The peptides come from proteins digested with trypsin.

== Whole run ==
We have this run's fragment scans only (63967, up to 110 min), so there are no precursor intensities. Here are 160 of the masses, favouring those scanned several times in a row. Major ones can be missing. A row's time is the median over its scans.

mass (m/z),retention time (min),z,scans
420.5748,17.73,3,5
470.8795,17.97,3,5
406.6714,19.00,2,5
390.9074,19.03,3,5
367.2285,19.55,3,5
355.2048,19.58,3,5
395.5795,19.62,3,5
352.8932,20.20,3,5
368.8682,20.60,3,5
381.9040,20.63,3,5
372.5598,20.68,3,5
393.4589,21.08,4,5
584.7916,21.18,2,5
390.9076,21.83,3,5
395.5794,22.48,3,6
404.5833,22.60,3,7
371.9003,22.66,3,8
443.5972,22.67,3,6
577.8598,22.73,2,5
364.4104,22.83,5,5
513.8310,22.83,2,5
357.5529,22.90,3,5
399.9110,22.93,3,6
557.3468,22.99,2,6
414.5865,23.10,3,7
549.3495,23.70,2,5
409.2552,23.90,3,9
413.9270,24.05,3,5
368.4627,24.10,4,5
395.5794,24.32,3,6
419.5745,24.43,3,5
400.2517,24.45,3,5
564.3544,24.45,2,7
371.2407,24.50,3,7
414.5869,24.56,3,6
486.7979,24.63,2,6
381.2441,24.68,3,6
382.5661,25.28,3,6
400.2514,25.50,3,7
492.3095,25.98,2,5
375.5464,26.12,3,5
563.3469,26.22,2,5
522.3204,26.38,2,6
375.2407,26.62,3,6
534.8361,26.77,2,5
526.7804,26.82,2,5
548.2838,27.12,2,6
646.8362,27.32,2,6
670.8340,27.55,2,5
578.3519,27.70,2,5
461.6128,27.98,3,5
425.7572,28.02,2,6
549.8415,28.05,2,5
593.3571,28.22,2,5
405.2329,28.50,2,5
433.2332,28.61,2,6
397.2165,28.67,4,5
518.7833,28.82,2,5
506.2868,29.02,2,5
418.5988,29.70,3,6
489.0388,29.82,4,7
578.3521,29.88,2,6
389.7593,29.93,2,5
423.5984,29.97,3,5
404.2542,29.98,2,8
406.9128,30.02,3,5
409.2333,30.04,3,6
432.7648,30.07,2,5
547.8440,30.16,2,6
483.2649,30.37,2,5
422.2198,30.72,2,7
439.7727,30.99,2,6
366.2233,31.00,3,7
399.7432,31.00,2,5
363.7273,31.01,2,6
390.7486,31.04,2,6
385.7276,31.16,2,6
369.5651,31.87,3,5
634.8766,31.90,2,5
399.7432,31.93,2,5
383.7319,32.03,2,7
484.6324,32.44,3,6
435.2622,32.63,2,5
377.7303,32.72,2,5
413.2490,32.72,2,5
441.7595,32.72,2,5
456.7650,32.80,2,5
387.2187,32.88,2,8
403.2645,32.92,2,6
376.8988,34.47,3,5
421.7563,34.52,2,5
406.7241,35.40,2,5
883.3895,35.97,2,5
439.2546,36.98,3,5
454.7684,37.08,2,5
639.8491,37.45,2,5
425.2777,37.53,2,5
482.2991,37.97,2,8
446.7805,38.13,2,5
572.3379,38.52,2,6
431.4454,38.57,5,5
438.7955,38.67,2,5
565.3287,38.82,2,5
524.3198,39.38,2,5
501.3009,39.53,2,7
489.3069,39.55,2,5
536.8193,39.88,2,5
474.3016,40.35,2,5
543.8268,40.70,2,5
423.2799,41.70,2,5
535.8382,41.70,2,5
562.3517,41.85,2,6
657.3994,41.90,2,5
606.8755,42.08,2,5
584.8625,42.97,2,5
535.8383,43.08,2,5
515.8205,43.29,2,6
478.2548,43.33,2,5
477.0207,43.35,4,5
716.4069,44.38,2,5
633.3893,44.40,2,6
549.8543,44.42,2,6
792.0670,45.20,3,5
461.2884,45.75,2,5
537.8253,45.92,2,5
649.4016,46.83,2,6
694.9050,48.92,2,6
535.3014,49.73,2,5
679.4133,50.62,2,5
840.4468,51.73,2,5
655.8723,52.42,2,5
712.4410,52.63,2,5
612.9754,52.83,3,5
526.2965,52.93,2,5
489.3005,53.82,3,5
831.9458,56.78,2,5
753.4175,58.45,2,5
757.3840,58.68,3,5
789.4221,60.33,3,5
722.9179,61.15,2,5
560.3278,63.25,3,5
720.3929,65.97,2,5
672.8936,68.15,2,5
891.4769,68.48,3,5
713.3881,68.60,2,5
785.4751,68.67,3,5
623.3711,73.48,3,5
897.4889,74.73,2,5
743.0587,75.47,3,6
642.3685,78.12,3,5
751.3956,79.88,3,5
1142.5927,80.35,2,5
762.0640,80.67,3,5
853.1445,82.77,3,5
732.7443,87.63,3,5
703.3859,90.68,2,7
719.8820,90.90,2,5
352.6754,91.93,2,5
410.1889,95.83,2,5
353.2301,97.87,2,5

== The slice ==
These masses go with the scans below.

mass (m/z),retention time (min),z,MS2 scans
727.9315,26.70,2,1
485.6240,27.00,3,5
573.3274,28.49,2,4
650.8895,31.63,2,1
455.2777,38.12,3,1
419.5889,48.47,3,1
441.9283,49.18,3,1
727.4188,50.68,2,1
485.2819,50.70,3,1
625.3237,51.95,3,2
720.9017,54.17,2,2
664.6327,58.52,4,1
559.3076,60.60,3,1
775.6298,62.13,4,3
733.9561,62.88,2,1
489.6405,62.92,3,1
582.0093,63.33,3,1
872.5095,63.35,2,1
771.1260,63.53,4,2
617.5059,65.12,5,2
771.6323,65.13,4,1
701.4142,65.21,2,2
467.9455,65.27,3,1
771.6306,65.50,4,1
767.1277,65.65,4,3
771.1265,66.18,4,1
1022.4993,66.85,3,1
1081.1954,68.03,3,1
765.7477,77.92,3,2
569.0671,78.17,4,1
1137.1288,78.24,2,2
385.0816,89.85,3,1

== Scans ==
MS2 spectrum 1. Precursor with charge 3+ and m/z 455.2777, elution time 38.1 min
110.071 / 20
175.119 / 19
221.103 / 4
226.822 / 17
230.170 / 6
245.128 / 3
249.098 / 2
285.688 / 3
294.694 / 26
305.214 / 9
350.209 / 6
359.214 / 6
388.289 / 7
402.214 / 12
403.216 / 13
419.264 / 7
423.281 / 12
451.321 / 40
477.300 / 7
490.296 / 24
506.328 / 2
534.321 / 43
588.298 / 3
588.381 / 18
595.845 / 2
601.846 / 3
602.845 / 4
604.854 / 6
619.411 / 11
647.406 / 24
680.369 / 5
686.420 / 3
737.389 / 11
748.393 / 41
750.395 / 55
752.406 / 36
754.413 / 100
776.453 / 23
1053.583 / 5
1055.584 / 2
Proposed peptide: [TMTpro]-TAGLEHK[TMTpro] (very strong)
Labelled peaks: 110.071 -> H immonium | 294.694 -> y2++ | 305.214 -> tag ion | 350.209 -> y3-H2O++ | 359.214 -> y3++ | 451.321 -> y1 | 477.300 -> b2 | 506.328 -> a3 | 534.321 -> b3 | 588.381 -> y2 | 619.411 -> a4 | 647.406 -> b4 | 776.453 -> b5

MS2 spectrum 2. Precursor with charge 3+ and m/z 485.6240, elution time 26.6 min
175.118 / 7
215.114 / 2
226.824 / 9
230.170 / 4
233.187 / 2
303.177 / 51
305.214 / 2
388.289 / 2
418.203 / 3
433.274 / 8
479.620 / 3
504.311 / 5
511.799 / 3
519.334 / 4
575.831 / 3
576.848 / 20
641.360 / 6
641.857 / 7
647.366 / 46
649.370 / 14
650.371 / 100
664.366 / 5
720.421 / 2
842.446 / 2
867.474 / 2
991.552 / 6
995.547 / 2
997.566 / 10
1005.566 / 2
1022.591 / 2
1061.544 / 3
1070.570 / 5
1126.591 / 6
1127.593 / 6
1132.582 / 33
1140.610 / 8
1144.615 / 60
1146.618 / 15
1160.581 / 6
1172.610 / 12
Proposed peptide: [TMTpro]-QATK[TMTpro]DAGR (very strong)
Labelled peaks: 175.118 -> y1 | 215.114 -> y2-NH3 | 303.177 -> y3 | 305.214 -> tag ion | 418.203 -> y4 | 433.274 -> b1 | 479.620 -> prec-H2O+++ | 504.311 -> b2 | 511.799 -> y7++ | 519.334 -> b4++ | 576.848 -> b5++ | 720.421 -> int. ATK[TMTpro]D | 1005.566 -> y7-NH3 | 1022.591 -> y7

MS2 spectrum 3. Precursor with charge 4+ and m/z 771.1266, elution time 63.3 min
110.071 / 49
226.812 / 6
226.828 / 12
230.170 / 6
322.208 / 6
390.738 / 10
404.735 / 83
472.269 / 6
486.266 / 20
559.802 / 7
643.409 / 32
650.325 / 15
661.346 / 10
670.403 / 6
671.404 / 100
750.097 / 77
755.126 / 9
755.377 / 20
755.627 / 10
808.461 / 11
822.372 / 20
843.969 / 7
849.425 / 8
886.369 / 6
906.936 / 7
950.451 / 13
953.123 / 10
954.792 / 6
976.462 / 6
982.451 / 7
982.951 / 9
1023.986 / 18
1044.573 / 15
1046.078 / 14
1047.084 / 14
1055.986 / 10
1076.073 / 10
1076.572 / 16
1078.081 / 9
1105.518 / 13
Proposed peptide: [TMTpro]-VD[Dehydrated]GLHYFSDNK[TMTpro]DVDGDQTYM[Oxidation]R (very weak)
Labelled peaks: 110.071 -> H immonium | 404.735 -> b5++ | 486.266 -> b6++ | 559.802 -> b7++ | 643.409 -> a4 | 650.325 -> y5-CH4SO | 661.346 -> b12+++ | 671.404 -> b4 | 755.126 -> prec-CH4SO++++ | 755.377 -> prec-CH4SO++++ isotope | 755.627 -> prec-CH4SO++++ 2nd isotope | 808.461 -> b5 | 822.372 -> y7-CH4SO | 886.369 -> y7 | 950.451 -> y14-CH4SO++ | 982.451 -> y14++ | 982.951 -> y14++ isotope | 1023.986 -> y15-CH4SO++ | 1055.986 -> y15++

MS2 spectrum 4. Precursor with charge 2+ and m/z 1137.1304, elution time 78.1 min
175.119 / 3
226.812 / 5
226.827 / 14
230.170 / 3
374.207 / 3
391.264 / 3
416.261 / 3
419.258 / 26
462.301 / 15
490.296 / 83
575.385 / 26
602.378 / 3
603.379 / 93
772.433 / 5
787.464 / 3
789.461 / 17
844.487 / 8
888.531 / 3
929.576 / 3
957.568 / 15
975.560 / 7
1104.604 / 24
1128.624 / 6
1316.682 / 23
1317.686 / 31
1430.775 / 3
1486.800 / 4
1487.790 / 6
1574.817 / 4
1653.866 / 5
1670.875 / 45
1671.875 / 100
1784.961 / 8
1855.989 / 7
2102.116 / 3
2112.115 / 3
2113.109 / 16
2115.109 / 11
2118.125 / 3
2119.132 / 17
Proposed peptide: [TMTpro]-NAIPSGIPDESVPLYLQR (very strong)
Labelled peaks: 175.119 -> y1 | 374.207 -> int. PLY | 391.264 -> a1 | 416.261 -> y3 | 419.258 -> b1 | 462.301 -> a2 | 490.296 -> b2 | 575.385 -> a3 | 603.379 -> b3 | 772.433 -> y6-NH3 | 787.464 -> b5 | 789.461 -> y6 | 844.487 -> b6 | 888.531 -> y7 | 929.576 -> a7 | 957.568 -> b7 | 975.560 -> y8 | 1104.604 -> y9 | 1128.624 -> prec-NH3++ | 1316.682 -> y11 | 1317.686 -> y11 isotope | 1486.800 -> y13 | 1670.875 -> y15

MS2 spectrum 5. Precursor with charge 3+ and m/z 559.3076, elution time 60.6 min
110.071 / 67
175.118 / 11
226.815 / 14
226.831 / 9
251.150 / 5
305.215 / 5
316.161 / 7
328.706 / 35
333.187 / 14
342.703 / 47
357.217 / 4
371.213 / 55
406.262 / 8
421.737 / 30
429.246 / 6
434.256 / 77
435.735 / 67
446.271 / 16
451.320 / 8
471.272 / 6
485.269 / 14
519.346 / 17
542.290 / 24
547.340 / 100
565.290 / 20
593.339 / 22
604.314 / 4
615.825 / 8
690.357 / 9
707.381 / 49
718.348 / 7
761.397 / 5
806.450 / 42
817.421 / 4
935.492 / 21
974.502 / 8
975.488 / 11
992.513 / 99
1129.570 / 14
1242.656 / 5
Proposed peptide: [TMTpro]-ELHGEVNFLGTR (very strong)
Labelled peaks: 110.071 -> H immonium | 175.118 -> y1 | 251.150 -> int. LH | 305.215 -> tag ion | 316.161 -> y3-NH3 | 333.187 -> y3 | 342.703 -> b3++ | 371.213 -> b4++ | 406.262 -> a1 | 429.246 -> y4-NH3 | 434.256 -> b1 | 435.735 -> b5++ | 446.271 -> y4 | 485.269 -> b6++ | 519.346 -> a2 | 542.290 -> b7++ | 547.340 -> b2 | 565.290 -> y10++ | 593.339 -> y5 | 615.825 -> b8++ | 690.357 -> y6-NH3 | 707.381 -> y6 | 806.450 -> y7 | 935.492 -> y8 | 974.502 -> y9-H2O | 975.488 -> y9-NH3 | 992.513 -> y9 | 1129.570 -> y10 | 1242.656 -> y11

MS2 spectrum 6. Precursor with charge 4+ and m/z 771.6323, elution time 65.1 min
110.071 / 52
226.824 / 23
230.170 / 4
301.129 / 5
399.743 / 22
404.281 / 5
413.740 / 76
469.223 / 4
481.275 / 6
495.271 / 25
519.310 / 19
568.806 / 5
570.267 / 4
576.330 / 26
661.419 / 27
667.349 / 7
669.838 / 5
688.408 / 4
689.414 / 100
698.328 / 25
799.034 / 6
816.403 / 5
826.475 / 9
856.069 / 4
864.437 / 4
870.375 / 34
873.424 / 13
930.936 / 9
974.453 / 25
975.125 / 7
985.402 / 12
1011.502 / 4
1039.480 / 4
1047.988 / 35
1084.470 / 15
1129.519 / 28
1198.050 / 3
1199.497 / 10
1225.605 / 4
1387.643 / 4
Proposed peptide: [TMTpro]-VDGLHYFSDNK[TMTpro]DVDGDQTYMR (very strong)
Labelled peaks: 110.071 -> H immonium | 301.129 -> int. HY | 404.281 -> b1 | 413.740 -> b5++ | 469.223 -> y3 | 495.271 -> b6++ | 519.310 -> b2 | 568.806 -> b7++ | 570.267 -> y4 | 576.330 -> b3 | 661.419 -> a4 | 667.349 -> b12+++ | 669.838 -> b9++ | 689.414 -> b4 | 698.328 -> y5 | 799.034 -> y17+++ | 816.403 -> y11++ | 826.475 -> b5 | 870.375 -> y7 | 873.424 -> y12++ | 930.936 -> y13++ | 974.453 -> y14++ | 985.402 -> y8 | 1039.480 -> y15-NH3++ | 1047.988 -> y15++ | 1084.470 -> y9 | 1129.519 -> y16++ | 1198.050 -> y17++ | 1199.497 -> y10

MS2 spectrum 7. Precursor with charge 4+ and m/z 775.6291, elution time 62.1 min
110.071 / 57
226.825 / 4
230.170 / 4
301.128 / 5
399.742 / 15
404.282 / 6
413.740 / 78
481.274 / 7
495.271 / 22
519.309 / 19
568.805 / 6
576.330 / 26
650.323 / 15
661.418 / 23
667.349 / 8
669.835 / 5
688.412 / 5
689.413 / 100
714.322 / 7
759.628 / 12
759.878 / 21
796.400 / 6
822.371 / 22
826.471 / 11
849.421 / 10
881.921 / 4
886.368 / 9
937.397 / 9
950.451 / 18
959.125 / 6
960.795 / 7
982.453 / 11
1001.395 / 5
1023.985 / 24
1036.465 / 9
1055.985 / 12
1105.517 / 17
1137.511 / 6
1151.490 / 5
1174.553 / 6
Against scan 6, the neutral mass is about 15.99 Da heavier. The peaks in common include scan 6's b3, b4, b5, b5++, b6++, b7++, b9++ and b12+++. Shifted by that mass, divided by the ion's charge: that scan's y5 to 714.322, y7 to 886.368, y8 to 1001.395, y14++ to 982.453, y15++ to 1055.985.
Proposed peptide: [TMTpro]-VDGLHYFSDNK[TMTpro]DVDGDQTYM[Oxidation]R (very strong)
Labelled peaks: 110.071 -> H immonium | 301.128 -> int. HY | 404.282 -> b1 | 413.740 -> b5++ | 495.271 -> b6++ | 519.309 -> b2 | 568.805 -> b7++ | 576.330 -> b3 | 650.323 -> y5-CH4SO | 661.418 -> a4 | 667.349 -> b12+++ | 669.835 -> b9++ | 689.413 -> b4 | 714.322 -> y5 | 759.628 -> prec-CH4SO++++ | 759.878 -> prec-CH4SO++++ isotope | 822.371 -> y7-CH4SO | 826.471 -> b5 | 886.368 -> y7 | 937.397 -> y8-CH4SO | 950.451 -> y14-CH4SO++ | 982.453 -> y14++ | 1001.395 -> y8 | 1023.985 -> y15-CH4SO++ | 1036.465 -> y9-CH4SO | 1055.985 -> y15++ | 1105.517 -> y16-CH4SO++ | 1137.511 -> y16++ | 1151.490 -> y10-CH4SO

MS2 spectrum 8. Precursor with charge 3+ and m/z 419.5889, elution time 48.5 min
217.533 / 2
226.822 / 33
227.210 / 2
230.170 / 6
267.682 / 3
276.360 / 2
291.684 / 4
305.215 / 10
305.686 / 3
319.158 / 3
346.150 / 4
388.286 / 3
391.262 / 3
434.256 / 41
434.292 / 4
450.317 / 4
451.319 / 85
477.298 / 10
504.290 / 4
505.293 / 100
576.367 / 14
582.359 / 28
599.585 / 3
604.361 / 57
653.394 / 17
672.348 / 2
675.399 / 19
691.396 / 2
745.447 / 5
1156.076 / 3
Proposed peptide: no peptide assigned

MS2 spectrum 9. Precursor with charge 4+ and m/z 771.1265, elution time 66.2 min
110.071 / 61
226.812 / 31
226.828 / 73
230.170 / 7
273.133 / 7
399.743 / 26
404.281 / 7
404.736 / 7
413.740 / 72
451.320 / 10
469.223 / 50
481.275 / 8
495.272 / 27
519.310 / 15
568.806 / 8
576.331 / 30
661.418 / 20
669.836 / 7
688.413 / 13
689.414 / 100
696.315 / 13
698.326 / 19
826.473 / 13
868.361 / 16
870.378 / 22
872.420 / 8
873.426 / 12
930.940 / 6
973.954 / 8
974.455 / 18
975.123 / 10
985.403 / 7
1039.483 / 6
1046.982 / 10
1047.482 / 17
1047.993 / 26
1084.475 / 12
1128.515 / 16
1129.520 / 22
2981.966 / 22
Compared with scan 7, the neutral mass is about 18.01 Da lighter. The peaks in common include that scan's b2, b3, b4, b5, b5++, b6++, b7++ and b9++. Shifted by that mass, divided by the ion's charge: that scan's y5 to 696.315, y7 to 868.361, y15++ to 1046.982, y16++ to 1128.515.
Proposed peptide: [TMTpro]-VDGLHYFSDNK[TMTpro]DVDGDQT[Dehydrated]YM[Oxidation]R (moderate); else [TMTpro]-VDGLHYFSDNK[TMTpro]DVDGD[Dehydrated]QTYM[Oxidation]R (very weak)
The site of the modification is ambiguous.
Labelled peaks under the best match: 110.071 -> H immonium | 404.281 -> b1 | 404.736 -> b5-H2O++ | 413.740 -> b5++ | 495.272 -> b6++ | 519.310 -> b2 | 568.806 -> b7++ | 576.331 -> b3 | 661.418 -> a4 | 669.836 -> b9++ | 689.414 -> b4 | 696.315 -> y5 | 698.326 -> y15+++ | 826.473 -> b5 | 868.361 -> y7 | 872.420 -> y12++ | 1046.982 -> y15++ | 1047.482 -> y15++ isotope | 1047.993 -> y15++ 2nd isotope | 1128.515 -> y16++

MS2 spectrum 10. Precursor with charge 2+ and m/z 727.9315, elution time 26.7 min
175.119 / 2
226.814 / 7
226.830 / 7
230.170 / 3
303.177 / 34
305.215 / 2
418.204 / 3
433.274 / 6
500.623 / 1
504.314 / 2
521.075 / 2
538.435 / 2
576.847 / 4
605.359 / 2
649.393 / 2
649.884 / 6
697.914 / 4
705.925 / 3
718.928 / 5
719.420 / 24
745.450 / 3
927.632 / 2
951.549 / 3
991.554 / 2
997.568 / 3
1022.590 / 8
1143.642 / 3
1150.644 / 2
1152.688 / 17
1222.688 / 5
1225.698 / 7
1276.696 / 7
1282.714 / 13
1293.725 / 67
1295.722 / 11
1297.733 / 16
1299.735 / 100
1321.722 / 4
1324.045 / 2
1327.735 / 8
The same neutral mass as scan 2, in a different charge state and at about the same time. Shared peaks include scan 2's b1, b2, b5++, y1, y3, y4 and y7.
Proposed peptide: [TMTpro]-QATK[TMTpro]DAGR (very strong)
Labelled peaks: 175.119 -> y1 | 303.177 -> y3 | 305.215 -> tag ion | 418.204 -> y4 | 433.274 -> b1 | 504.314 -> b2 | 576.847 -> b5++ | 605.359 -> b3 | 718.928 -> prec-H2O++ | 719.420 -> prec-NH3++ | 951.549 -> y6 | 1022.590 -> y7 | 1152.688 -> b5

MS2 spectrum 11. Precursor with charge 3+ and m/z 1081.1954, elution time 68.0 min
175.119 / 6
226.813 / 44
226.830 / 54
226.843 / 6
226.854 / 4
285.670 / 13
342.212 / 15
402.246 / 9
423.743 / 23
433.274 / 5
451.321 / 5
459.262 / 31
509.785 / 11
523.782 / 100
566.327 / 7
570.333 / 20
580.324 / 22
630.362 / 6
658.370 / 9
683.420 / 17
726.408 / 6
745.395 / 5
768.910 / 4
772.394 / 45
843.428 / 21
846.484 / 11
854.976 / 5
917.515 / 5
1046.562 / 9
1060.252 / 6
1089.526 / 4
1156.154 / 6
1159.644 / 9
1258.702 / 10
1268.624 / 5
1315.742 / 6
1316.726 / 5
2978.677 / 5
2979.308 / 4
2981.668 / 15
Proposed peptide: [TMTpro]-GAHIYAEIVGYGATSDGADM[Oxidation]VAPSGEGAVR (strong)
Labelled peaks: 175.119 -> y1 | 285.670 -> b3++ | 342.212 -> b4++ | 402.246 -> y4 | 423.743 -> b5++ | 433.274 -> b2 | 459.262 -> b6++ | 523.782 -> b7++ | 570.333 -> b3 | 580.324 -> b8++ | 658.370 -> b10++ | 683.420 -> b4 | 772.394 -> y8 | 843.428 -> y9 | 846.484 -> b5 | 917.515 -> b6 | 1046.562 -> b7 | 1089.526 -> y11 | 1159.644 -> b8 | 1258.702 -> b9 | 1268.624 -> y14-CH4SO | 1315.742 -> b10

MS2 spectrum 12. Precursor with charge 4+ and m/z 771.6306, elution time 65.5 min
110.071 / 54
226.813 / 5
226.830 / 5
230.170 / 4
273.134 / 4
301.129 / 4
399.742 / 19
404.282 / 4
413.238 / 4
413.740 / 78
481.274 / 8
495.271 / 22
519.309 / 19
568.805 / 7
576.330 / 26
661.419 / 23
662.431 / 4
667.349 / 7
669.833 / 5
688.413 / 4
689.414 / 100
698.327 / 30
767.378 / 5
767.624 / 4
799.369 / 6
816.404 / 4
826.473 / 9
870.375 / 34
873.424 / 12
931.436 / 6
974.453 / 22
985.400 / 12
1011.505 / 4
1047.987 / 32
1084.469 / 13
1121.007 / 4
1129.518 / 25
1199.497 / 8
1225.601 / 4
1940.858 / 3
The same precursor as scan 6 and at about the same time. Shared peaks include scan 6's y8, y9, y10, y11++, y12++, y14++, y15++ and y16++.
Proposed peptide: [TMTpro]-VDGLHYFSDNK[TMTpro]DVDGDQTYMR (very strong)
Labelled peaks: 110.071 -> H immonium | 273.134 -> int. HY-CO | 301.129 -> int. HY | 404.282 -> b1 | 413.740 -> b5++ | 495.271 -> b6++ | 519.309 -> b2 | 568.805 -> b7++ | 576.330 -> b3 | 661.419 -> a4 | 667.349 -> b12+++ | 669.833 -> b9++ | 689.414 -> b4 | 698.327 -> y5 | 767.378 -> prec-NH3++++ | 767.624 -> prec-NH3++++ isotope | 816.404 -> y11++ | 826.473 -> b5 | 870.375 -> y7 | 873.424 -> y12++ | 974.453 -> y14++ | 985.400 -> y8 | 1047.987 -> y15++ | 1084.469 -> y9 | 1121.007 -> y16-NH3++ | 1129.518 -> y16++ | 1199.497 -> y10

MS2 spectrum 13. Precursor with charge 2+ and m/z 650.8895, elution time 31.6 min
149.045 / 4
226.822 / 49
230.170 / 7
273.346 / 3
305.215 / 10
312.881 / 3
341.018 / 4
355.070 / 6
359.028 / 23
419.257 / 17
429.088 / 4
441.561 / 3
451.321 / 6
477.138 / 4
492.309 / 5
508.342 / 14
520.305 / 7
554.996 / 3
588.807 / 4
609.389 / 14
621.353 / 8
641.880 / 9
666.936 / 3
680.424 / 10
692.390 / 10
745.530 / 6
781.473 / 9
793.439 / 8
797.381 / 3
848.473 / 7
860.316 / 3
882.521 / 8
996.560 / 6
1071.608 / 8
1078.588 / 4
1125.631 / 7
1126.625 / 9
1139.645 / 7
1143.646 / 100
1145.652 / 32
Proposed peptide: [TMTpro]-NTTATGK[TMTpro] (very strong)
Labelled peaks: 305.215 -> tag ion | 419.257 -> b1 | 451.321 -> y1 | 492.309 -> a2 | 508.342 -> y2 | 520.305 -> b2 | 609.389 -> y3 | 621.353 -> b3 | 641.880 -> prec-H2O++ | 680.424 -> y4 | 692.390 -> b4 | 781.473 -> y5 | 793.439 -> b5 | 882.521 -> y6

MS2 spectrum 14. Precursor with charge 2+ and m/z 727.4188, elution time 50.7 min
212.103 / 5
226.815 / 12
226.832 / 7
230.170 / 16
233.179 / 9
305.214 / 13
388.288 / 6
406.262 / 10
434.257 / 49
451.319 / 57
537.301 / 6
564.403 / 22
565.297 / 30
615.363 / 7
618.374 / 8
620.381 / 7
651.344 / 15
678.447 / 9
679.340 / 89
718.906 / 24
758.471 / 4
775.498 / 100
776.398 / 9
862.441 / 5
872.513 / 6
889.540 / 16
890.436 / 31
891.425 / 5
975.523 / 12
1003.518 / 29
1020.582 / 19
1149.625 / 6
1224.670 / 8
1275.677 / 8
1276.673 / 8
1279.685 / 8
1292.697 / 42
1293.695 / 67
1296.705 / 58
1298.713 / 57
Proposed peptide: [TMTpro]-EMNPNIK[TMTpro] (very strong)
Labelled peaks: 212.103 -> int. NP | 305.214 -> tag ion | 406.262 -> a1 | 434.257 -> b1 | 451.319 -> y1 | 537.301 -> a2 | 564.403 -> y2 | 565.297 -> b2 | 651.344 -> a3 | 678.447 -> y3 | 679.340 -> b3 | 718.906 -> prec-NH3++ | 758.471 -> y4-NH3 | 775.498 -> y4 | 776.398 -> b4 | 862.441 -> a5 | 872.513 -> y5-NH3 | 889.540 -> y5 | 890.436 -> b5 | 975.523 -> a6 | 1003.518 -> b6 | 1020.582 -> y6

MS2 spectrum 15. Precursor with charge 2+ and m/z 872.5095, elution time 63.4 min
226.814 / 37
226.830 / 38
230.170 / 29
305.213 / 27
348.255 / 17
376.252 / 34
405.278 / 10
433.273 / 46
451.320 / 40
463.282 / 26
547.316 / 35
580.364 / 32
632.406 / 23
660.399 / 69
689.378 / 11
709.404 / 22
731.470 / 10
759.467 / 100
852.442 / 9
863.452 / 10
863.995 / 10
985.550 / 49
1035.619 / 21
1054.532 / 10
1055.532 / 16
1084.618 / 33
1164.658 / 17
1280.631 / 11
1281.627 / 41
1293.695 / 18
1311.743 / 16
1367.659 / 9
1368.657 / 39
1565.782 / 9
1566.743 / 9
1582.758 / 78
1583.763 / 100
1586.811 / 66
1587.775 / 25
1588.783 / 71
Proposed peptide: [TMTpro]-QNIVLYEEK[TMTpro] (very strong)
Labelled peaks: 305.213 -> tag ion | 405.278 -> a1 | 433.273 -> b1 | 451.320 -> y1 | 547.316 -> b2 | 580.364 -> y2 | 632.406 -> a3 | 660.399 -> b3 | 709.404 -> y3 | 731.470 -> a4 | 759.467 -> b4 | 863.995 -> prec-NH3++ | 985.550 -> y5 | 1035.619 -> b6 | 1084.618 -> y6 | 1164.658 -> b7 | 1293.695 -> b8 | 1311.743 -> y8
Likely also present: [TMTpro]-ASPEYQSMSALVR, charge 2, m/z 871.96; its peaks: 463.282 -> b2 | 689.378 -> b4 | 852.442 -> b5 | 1054.532 -> y9 | 1280.631 -> y11 | 1367.659 -> y12

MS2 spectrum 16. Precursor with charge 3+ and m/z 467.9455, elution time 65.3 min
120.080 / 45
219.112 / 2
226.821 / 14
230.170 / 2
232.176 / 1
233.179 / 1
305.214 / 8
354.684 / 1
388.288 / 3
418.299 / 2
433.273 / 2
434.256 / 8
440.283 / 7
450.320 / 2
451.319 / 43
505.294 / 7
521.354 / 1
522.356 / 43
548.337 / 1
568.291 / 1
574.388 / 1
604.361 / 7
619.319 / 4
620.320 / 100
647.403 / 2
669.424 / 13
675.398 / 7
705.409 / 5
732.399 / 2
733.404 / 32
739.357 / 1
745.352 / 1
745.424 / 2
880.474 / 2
Proposed peptide: [TMTpro]-EADIFAK[TMTpro] (very strong)
Labelled peaks: 120.080 -> F immonium | 219.112 -> int. FA | 305.214 -> tag ion | 434.256 -> b1 | 451.319 -> y1 | 505.294 -> b2 | 522.356 -> y2 | 620.320 -> b3 | 669.424 -> y3 | 705.409 -> a4 | 733.404 -> b4 | 880.474 -> b5

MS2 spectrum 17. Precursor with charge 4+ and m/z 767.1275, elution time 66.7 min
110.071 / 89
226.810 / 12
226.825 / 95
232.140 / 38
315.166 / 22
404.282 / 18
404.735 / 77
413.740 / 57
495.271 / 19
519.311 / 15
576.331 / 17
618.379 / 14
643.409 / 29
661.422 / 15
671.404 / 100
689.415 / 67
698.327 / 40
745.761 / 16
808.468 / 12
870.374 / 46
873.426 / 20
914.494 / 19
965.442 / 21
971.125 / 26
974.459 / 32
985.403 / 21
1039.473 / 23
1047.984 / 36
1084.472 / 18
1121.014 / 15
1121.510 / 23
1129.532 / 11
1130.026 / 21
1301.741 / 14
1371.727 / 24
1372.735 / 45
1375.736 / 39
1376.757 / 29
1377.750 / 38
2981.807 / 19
Proposed peptide: unidentified

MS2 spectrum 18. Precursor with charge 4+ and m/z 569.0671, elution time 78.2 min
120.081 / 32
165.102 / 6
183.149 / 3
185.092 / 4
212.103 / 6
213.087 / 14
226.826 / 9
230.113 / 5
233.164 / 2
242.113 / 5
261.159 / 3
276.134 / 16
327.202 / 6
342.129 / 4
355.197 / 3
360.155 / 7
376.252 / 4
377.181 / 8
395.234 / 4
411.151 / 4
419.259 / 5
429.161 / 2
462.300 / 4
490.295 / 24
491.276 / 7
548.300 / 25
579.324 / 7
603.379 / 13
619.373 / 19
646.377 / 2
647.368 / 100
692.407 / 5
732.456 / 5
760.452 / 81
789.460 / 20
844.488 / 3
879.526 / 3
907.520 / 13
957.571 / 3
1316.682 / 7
The same neutral mass as scan 4, at another charge and at about the same time. Recurring here: scan 4's b1, b2, b3, b6, b7, y6 and y11.
Proposed peptide: [TMTpro]-NAIPSGIPDESVPLYLQR (strong)
Labelled peaks: 395.234 -> y6++ | 419.259 -> b1 | 462.300 -> a2 | 490.295 -> b2 | 579.324 -> y4 | 603.379 -> b3 | 692.407 -> y5 | 789.460 -> y6 | 844.488 -> b6 | 957.571 -> b7 | 1316.682 -> y11

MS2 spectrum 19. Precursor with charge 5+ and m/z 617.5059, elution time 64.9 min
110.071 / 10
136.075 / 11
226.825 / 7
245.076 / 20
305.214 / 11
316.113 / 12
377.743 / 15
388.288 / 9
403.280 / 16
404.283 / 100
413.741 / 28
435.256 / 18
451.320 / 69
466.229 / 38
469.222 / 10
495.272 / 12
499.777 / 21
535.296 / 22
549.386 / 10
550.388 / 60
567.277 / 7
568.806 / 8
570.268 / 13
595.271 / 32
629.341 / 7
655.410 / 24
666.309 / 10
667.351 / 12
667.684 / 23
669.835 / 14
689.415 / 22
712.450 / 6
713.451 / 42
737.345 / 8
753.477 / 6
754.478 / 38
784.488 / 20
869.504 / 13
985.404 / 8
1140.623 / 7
Same neutral mass as scan 12, at another charge. The peaks in common include that scan's b1, b4, b5++, b6++, b7++, b9++, b12+++ and y8.
Proposed peptide: [TMTpro]-VDGLHYFSDNK[TMTpro]DVDGDQTYMR (very strong)
Labelled peaks: 110.071 -> H immonium | 136.075 -> Y immonium | 305.214 -> tag ion | 404.283 -> b1 | 413.741 -> b5++ | 469.222 -> y3 | 495.272 -> b6++ | 568.806 -> b7++ | 570.268 -> y4 | 667.351 -> b12+++ | 667.684 -> b12+++ isotope | 669.835 -> b9++ | 689.415 -> b4 | 985.404 -> y8
Likely also present: [TMTpro]-VPPGVDEAAYVK[TMTpro], charge 3, m/z 618.36; its peaks: 451.320 -> y1 | 550.388 -> y2 | 655.410 -> b4 | 713.451 -> y3 | 754.478 -> b5 | 784.488 -> y4 | 869.504 -> b6 | 1140.623 -> b9

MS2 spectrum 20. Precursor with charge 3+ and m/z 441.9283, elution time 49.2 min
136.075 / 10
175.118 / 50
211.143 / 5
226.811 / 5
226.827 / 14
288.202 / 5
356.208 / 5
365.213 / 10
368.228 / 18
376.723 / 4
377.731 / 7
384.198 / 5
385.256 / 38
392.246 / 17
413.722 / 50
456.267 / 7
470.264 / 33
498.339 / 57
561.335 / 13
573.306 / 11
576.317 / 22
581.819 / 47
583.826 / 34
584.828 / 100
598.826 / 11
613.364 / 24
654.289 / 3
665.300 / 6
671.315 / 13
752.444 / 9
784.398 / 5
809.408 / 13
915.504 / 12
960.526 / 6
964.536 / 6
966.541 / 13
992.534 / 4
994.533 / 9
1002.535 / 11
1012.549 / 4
Proposed peptide: [TMTpro]-SYRDLPLR (very strong)
Labelled peaks: 136.075 -> Y immonium | 175.118 -> y1 | 211.143 -> int. LP | 288.202 -> y2 | 356.208 -> b3++ | 368.228 -> y3-NH3 | 376.723 -> y6-NH3++ | 385.256 -> y3 | 392.246 -> b1 | 413.722 -> b4++ | 470.264 -> b5++ | 498.339 -> y4 | 613.364 -> y5 | 752.444 -> y6-NH3 | 809.408 -> b4-NH3 | 915.504 -> y7-NH3

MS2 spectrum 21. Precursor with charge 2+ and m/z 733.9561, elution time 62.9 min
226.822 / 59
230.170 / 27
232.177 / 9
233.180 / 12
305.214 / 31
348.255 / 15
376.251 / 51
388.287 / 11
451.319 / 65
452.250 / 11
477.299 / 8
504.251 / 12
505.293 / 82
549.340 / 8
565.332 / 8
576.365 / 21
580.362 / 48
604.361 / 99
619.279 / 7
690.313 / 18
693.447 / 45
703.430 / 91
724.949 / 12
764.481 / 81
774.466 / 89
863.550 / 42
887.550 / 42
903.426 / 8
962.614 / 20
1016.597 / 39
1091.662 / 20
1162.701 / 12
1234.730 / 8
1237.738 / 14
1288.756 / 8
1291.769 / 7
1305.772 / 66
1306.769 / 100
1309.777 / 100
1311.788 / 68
Proposed peptide: [TMTpro]-AEVVALEK[TMTpro] (very strong)
Labelled peaks: 305.214 -> tag ion | 348.255 -> a1 | 376.251 -> b1 | 451.319 -> y1 | 477.299 -> a2 | 505.293 -> b2 | 576.365 -> a3 | 580.362 -> y2 | 604.361 -> b3 | 693.447 -> y3 | 703.430 -> b4 | 724.949 -> prec-H2O++ | 764.481 -> y4 | 774.466 -> b5 | 863.550 -> y5 | 887.550 -> b6 | 962.614 -> y6 | 1016.597 -> b7 | 1091.662 -> y7
Likely also present: [TMTpro]-M[Oxidation]IQEQTMLNVADNSGAR, charge 3, m/z 733.37; its peaks: 504.251 -> y5 | 565.332 -> b2 | 619.279 -> y6 | 690.313 -> y7 | 903.426 -> y9

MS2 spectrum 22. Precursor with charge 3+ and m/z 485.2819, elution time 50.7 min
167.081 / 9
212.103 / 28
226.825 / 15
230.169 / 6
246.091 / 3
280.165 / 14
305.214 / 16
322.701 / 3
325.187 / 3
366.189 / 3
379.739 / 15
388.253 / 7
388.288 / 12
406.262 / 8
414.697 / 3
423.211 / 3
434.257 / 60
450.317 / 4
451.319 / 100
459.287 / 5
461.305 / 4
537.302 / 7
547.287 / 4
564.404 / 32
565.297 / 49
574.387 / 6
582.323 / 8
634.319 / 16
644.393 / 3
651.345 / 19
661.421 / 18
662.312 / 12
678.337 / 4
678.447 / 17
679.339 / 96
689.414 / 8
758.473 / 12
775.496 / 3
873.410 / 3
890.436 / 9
Same neutral mass as scan 14, in a different charge state and at about the same time. Shared peaks include that scan's b1, b2, b3, b5, y1, y2, y3 and y4.
Proposed peptide: [TMTpro]-EMNPNIK[TMTpro] (very strong)
Labelled peaks: 212.103 -> int. NP | 246.091 -> int. MN | 305.214 -> tag ion | 325.187 -> int. PNI | 379.739 -> y4-NH3++ | 388.253 -> y4++ | 406.262 -> a1 | 434.257 -> b1 | 451.319 -> y1 | 537.302 -> a2 | 547.287 -> b2-H2O | 564.404 -> y2 | 565.297 -> b2 | 651.345 -> a3 | 661.421 -> y3-NH3 | 662.312 -> b3-NH3 | 678.447 -> y3 | 679.339 -> b3 | 758.473 -> y4-NH3 | 775.496 -> y4 | 873.410 -> b5-NH3 | 890.436 -> b5

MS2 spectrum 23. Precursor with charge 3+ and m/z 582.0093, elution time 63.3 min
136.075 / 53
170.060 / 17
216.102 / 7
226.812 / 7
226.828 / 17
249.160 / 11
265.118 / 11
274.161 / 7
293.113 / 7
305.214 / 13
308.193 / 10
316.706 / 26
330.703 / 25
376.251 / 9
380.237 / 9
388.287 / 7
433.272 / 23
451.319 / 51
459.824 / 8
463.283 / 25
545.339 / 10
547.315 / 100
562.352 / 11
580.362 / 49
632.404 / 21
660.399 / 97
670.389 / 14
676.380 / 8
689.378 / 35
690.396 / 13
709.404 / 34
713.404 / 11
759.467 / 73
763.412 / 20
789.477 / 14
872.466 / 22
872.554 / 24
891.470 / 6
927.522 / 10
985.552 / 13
The same neutral mass as scan 15, in a different charge state and at about the same time. Recurring here: scan 15's b1, b2, b3, b4, y1, y2, y3 and y5.
Proposed peptide: [TMTpro]-QNIVLYEEK[TMTpro] (very strong)
Labelled peaks: 136.075 -> Y immonium | 265.118 -> int. YE-CO | 293.113 -> int. YE | 305.214 -> tag ion | 433.272 -> b1 | 451.319 -> y1 | 547.315 -> b2 | 562.352 -> y2-H2O | 580.362 -> y2 | 632.404 -> a3 | 660.399 -> b3 | 709.404 -> y3 | 759.467 -> b4 | 872.466 -> y4 | 872.554 -> b5 | 985.552 -> y5
Likely also present: [TMTpro]-ASPEYQSMSALVR, charge 3, m/z 581.64; its peaks: 463.283 -> b2 | 545.339 -> y5 | 676.380 -> y6 | 689.378 -> b4 | 763.412 -> y7 | 891.470 -> y8

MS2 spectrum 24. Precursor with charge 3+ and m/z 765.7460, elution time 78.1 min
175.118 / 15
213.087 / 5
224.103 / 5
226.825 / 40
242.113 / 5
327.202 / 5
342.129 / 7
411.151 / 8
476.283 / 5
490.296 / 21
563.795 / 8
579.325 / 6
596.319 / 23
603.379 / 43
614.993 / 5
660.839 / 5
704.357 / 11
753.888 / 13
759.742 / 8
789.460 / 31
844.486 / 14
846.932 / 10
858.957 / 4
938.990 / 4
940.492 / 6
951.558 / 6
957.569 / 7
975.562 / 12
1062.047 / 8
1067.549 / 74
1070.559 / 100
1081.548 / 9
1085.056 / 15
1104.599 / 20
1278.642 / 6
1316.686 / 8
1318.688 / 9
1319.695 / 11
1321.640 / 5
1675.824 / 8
Relative to scan 4, this peptide measures about 21.97 Da heavier. Recurring here: scan 4's b2, b3, b6, b7, y1, y6, y8 and y9.
Proposed peptide: [TMTpro]-NAIPSGIPDESVPLYLQR with a sodium ion in place of a proton (+21.982 Da); the site is not settled (strong)
Labelled peaks: 175.118 -> y1 | 224.103 -> int. PSG-H2O | 242.113 -> int. PSG | 490.296 -> b2 | 579.325 -> y4 | 603.379 -> b3 | 660.839 -> y11-H2O++ | 759.742 -> prec-H2O+++ | 789.460 -> y6 | 844.486 -> b6 | 846.932 -> y15++ | 938.990 -> y17++ | 957.569 -> b7 | 975.562 -> y8 | 1104.599 -> y9 | 1321.640 -> y11-NH3 | 1675.824 -> y15-NH3

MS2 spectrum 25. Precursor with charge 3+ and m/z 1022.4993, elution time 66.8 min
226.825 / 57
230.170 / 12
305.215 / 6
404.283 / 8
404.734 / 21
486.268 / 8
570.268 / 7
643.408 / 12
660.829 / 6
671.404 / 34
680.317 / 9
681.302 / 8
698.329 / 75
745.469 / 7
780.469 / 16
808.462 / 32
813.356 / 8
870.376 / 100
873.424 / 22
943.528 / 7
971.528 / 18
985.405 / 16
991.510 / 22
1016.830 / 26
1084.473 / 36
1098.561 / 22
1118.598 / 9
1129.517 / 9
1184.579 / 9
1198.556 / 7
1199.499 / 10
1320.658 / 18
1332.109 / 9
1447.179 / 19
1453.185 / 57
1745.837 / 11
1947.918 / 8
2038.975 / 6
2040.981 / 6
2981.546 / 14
Compared with scan 19, the neutral mass is about 18.02 Da lighter. Recurring here: scan 19's b1, y4 and y8. Shifted by that mass, divided by the ion's charge: scan 19's b4 to 671.404, b5++ to 404.734, b6++ to 486.268, b9++ to 660.829.
Proposed peptide: [TMTpro]-VD[Dehydrated]GLHYFSDNK[TMTpro]DVDGDQTYMR (strong)
Labelled peaks: 305.215 -> tag ion | 404.283 -> b1 | 404.734 -> b5++ | 486.268 -> b6++ | 570.268 -> y4 | 643.408 -> a4 | 660.829 -> b9++ | 671.404 -> b4 | 680.317 -> y5-H2O | 681.302 -> y5-NH3 | 698.329 -> y5 | 780.469 -> a5 | 808.462 -> b5 | 813.356 -> y6 | 870.376 -> y7 | 873.424 -> y12++ | 943.528 -> a6 | 971.528 -> b6 | 985.405 -> y8 | 991.510 -> b12++ | 1016.830 -> prec-NH3+++ | 1084.473 -> y9 | 1098.561 -> b14++ | 1118.598 -> b7 | 1129.517 -> y16++ | 1184.579 -> b16++ | 1199.499 -> y10 | 1320.658 -> b9 | 1745.837 -> y12 | 1947.918 -> y14

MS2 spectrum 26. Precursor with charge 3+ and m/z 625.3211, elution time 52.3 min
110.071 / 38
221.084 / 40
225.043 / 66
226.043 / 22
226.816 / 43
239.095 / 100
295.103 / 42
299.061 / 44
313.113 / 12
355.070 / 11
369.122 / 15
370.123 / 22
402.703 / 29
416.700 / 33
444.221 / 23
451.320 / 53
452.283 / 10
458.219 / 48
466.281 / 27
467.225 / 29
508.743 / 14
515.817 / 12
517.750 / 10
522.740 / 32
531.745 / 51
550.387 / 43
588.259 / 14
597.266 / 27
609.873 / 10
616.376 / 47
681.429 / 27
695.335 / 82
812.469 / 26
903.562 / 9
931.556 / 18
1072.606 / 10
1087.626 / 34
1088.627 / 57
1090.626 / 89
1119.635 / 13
Proposed peptide: [TMTpro]-SMGDHTEMMVK[TMTpro] (very strong)
Labelled peaks: 110.071 -> H immonium | 416.700 -> b5++ | 451.320 -> y1 | 458.219 -> b6-H2O++ | 467.225 -> b6++ | 522.740 -> b7-H2O++ | 531.745 -> b7++ | 550.387 -> y2 | 588.259 -> b8-H2O++ | 597.266 -> b8++ | 681.429 -> y3 | 695.335 -> b4 | 812.469 -> y4

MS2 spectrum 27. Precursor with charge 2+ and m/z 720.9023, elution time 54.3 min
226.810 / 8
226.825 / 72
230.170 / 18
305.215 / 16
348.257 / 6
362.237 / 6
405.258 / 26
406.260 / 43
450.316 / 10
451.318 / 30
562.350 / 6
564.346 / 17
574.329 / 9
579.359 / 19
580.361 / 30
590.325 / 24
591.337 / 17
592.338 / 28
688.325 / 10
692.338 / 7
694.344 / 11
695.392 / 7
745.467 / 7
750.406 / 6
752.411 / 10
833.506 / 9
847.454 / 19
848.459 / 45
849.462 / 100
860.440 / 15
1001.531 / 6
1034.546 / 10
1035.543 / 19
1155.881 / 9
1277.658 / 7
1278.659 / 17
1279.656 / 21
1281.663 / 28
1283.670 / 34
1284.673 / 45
Proposed peptide: [TMTpro]-TWPGDEK[TMTpro] (very strong)
Labelled peaks: 305.215 -> tag ion | 406.260 -> b1 | 451.318 -> y1 | 562.350 -> y2-H2O | 564.346 -> a2 | 574.329 -> b2-H2O | 580.361 -> y2 | 592.338 -> b2 | 695.392 -> y3 | 752.411 -> y4 | 849.462 -> y5 | 1035.543 -> y6

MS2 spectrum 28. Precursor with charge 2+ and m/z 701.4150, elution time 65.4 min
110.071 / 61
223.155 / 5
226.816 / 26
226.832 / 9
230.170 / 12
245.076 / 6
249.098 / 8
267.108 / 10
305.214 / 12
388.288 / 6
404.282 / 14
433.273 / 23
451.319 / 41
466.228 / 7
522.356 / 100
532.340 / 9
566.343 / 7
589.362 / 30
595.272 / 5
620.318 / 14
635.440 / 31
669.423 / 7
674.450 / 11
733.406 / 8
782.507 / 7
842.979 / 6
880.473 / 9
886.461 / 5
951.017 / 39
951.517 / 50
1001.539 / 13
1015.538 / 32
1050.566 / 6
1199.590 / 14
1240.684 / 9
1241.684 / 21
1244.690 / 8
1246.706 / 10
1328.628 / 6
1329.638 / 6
The same neutral mass as scan 16, at another charge and at about the same time. Recurring here: that scan's b3, b4, b5, y1, y2 and y3.
Proposed peptide: [TMTpro]-EADIFAK[TMTpro] (strong)
Labelled peaks: 305.214 -> tag ion | 451.319 -> y1 | 522.356 -> y2 | 620.318 -> b3 | 669.423 -> y3 | 733.406 -> b4 | 782.507 -> y4 | 880.473 -> b5 | 951.517 -> b6

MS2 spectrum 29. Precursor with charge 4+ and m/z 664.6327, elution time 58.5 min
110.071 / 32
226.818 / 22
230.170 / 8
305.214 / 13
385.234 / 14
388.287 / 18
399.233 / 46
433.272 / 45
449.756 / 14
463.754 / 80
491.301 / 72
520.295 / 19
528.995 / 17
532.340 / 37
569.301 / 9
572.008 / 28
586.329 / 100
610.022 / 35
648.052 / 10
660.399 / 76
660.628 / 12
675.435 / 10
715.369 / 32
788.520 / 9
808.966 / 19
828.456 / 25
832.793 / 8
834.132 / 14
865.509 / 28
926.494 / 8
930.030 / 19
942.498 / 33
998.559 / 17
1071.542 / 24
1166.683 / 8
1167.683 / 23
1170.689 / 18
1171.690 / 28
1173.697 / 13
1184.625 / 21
Proposed peptide: [TMTpro]-QVQHELK[TMTpro]LENIEPVQSR (very strong)
Labelled peaks: 110.071 -> H immonium | 305.214 -> tag ion | 399.233 -> b4++ | 433.272 -> b1 | 463.754 -> b5++ | 491.301 -> b7+++ | 520.295 -> b6++ | 528.995 -> b8+++ | 532.340 -> b2 | 569.301 -> y5-NH3 | 572.008 -> b9+++ | 586.329 -> y5 | 610.022 -> b10+++ | 660.399 -> b3 | 675.435 -> int. ELK[TMTpro] | 715.369 -> y6 | 788.520 -> int. ELK[TMTpro]L | 808.966 -> y11++ | 828.456 -> y7 | 865.509 -> y12++ | 926.494 -> b5 | 930.030 -> y13++ | 942.498 -> y8 | 998.559 -> y14++ | 1071.542 -> y9 | 1184.625 -> y10

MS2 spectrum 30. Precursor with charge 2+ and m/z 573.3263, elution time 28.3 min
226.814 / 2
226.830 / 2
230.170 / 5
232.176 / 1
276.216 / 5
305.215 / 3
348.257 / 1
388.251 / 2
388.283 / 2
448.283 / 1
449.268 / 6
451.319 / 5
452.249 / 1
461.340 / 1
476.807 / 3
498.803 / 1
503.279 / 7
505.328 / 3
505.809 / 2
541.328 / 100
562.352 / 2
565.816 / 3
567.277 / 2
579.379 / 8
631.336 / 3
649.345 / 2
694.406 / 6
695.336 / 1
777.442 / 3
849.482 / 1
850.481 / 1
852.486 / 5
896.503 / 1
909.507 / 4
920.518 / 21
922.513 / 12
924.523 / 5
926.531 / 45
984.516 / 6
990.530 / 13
Proposed peptide: no reliable match

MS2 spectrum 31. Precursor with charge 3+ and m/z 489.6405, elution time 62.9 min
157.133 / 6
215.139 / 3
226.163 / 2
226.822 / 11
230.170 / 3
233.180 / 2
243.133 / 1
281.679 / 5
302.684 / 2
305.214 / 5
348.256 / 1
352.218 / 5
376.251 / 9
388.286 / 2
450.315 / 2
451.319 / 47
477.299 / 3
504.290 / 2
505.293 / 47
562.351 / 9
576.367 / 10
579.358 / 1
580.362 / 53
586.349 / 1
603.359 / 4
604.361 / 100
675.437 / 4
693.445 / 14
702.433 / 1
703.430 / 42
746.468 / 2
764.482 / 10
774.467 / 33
Same neutral mass as scan 21, in a different charge state and at about the same time. Recurring here: that scan's b2, b3, b4, b5, y1, y2, y3 and y4.
Proposed peptide: [TMTpro]-AEVVALEK[TMTpro] (very strong)
Labelled peaks: 215.139 -> int. LE-CO | 226.163 -> y1++ | 243.133 -> int. LE | 281.679 -> y2-H2O++ | 305.214 -> tag ion | 348.256 -> a1 | 376.251 -> b1 | 451.319 -> y1 | 477.299 -> a2 | 505.293 -> b2 | 562.351 -> y2-H2O | 576.367 -> a3 | 580.362 -> y2 | 586.349 -> b3-H2O | 604.361 -> b3 | 675.437 -> y3-H2O | 693.445 -> y3 | 703.430 -> b4 | 746.468 -> y4-H2O | 764.482 -> y4 | 774.467 -> b5

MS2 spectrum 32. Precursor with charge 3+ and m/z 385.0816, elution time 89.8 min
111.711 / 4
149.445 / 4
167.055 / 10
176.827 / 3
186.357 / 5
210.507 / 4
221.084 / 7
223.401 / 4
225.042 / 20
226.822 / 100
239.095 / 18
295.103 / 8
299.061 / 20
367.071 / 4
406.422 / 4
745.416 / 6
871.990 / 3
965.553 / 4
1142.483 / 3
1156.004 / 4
Proposed peptide: no confident match

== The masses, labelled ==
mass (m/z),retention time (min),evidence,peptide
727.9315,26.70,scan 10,[TMTpro]-QATK[TMTpro]DAGR
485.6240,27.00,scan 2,[TMTpro]-QATK[TMTpro]DAGR
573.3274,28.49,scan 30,unknown
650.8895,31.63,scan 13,[TMTpro]-NTTATGK[TMTpro]
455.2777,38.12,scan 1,[TMTpro]-TAGLEHK[TMTpro]
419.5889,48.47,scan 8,unknown
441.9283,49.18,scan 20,[TMTpro]-SYRDLPLR
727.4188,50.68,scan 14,[TMTpro]-EMNPNIK[TMTpro]
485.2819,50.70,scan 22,[TMTpro]-EMNPNIK[TMTpro]
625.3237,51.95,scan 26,[TMTpro]-SMGDHTEMMVK[TMTpro]
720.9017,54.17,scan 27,[TMTpro]-TWPGDEK[TMTpro]
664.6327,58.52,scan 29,[TMTpro]-QVQHELK[TMTpro]LENIEPVQSR
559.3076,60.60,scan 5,[TMTpro]-ELHGEVNFLGTR
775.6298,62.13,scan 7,[TMTpro]-VDGLHYFSDNK[TMTpro]DVDGDQTYM[Oxidation]R
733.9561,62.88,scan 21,[TMTpro]-AEVVALEK[TMTpro]
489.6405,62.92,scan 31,[TMTpro]-AEVVALEK[TMTpro]
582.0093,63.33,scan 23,[TMTpro]-QNIVLYEEK[TMTpro]
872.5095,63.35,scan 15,[TMTpro]-QNIVLYEEK[TMTpro]
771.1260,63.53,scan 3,[TMTpro]-VD[Dehydrated]GLHYFSDNK[TMTpro]DVDGDQTYM[Oxidation]R (only a guess)
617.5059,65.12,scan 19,[TMTpro]-VDGLHYFSDNK[TMTpro]DVDGDQTYMR
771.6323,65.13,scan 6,[TMTpro]-VDGLHYFSDNK[TMTpro]DVDGDQTYMR
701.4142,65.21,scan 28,[TMTpro]-EADIFAK[TMTpro]
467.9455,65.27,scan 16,[TMTpro]-EADIFAK[TMTpro]
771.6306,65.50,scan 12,[TMTpro]-VDGLHYFSDNK[TMTpro]DVDGDQTYMR
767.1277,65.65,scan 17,unknown
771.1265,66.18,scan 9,[TMTpro]-VDGLHYFSDNK[TMTpro]DVDGDQT[Dehydrated]YM[Oxidation]R (site uncertain)
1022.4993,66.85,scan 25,[TMTpro]-VD[Dehydrated]GLHYFSDNK[TMTpro]DVDGDQTYMR
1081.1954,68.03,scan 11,[TMTpro]-GAHIYAEIVGYGATSDGADM[Oxidation]VAPSGEGAVR
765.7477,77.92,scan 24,"[TMTpro]-NAIPSGIPDESVPLYLQR, carrying a sodium ion in place of a proton (+21.982 Da) at an undetermined site"
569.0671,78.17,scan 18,[TMTpro]-NAIPSGIPDESVPLYLQR
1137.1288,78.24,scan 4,[TMTpro]-NAIPSGIPDESVPLYLQR
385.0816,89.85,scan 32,unknown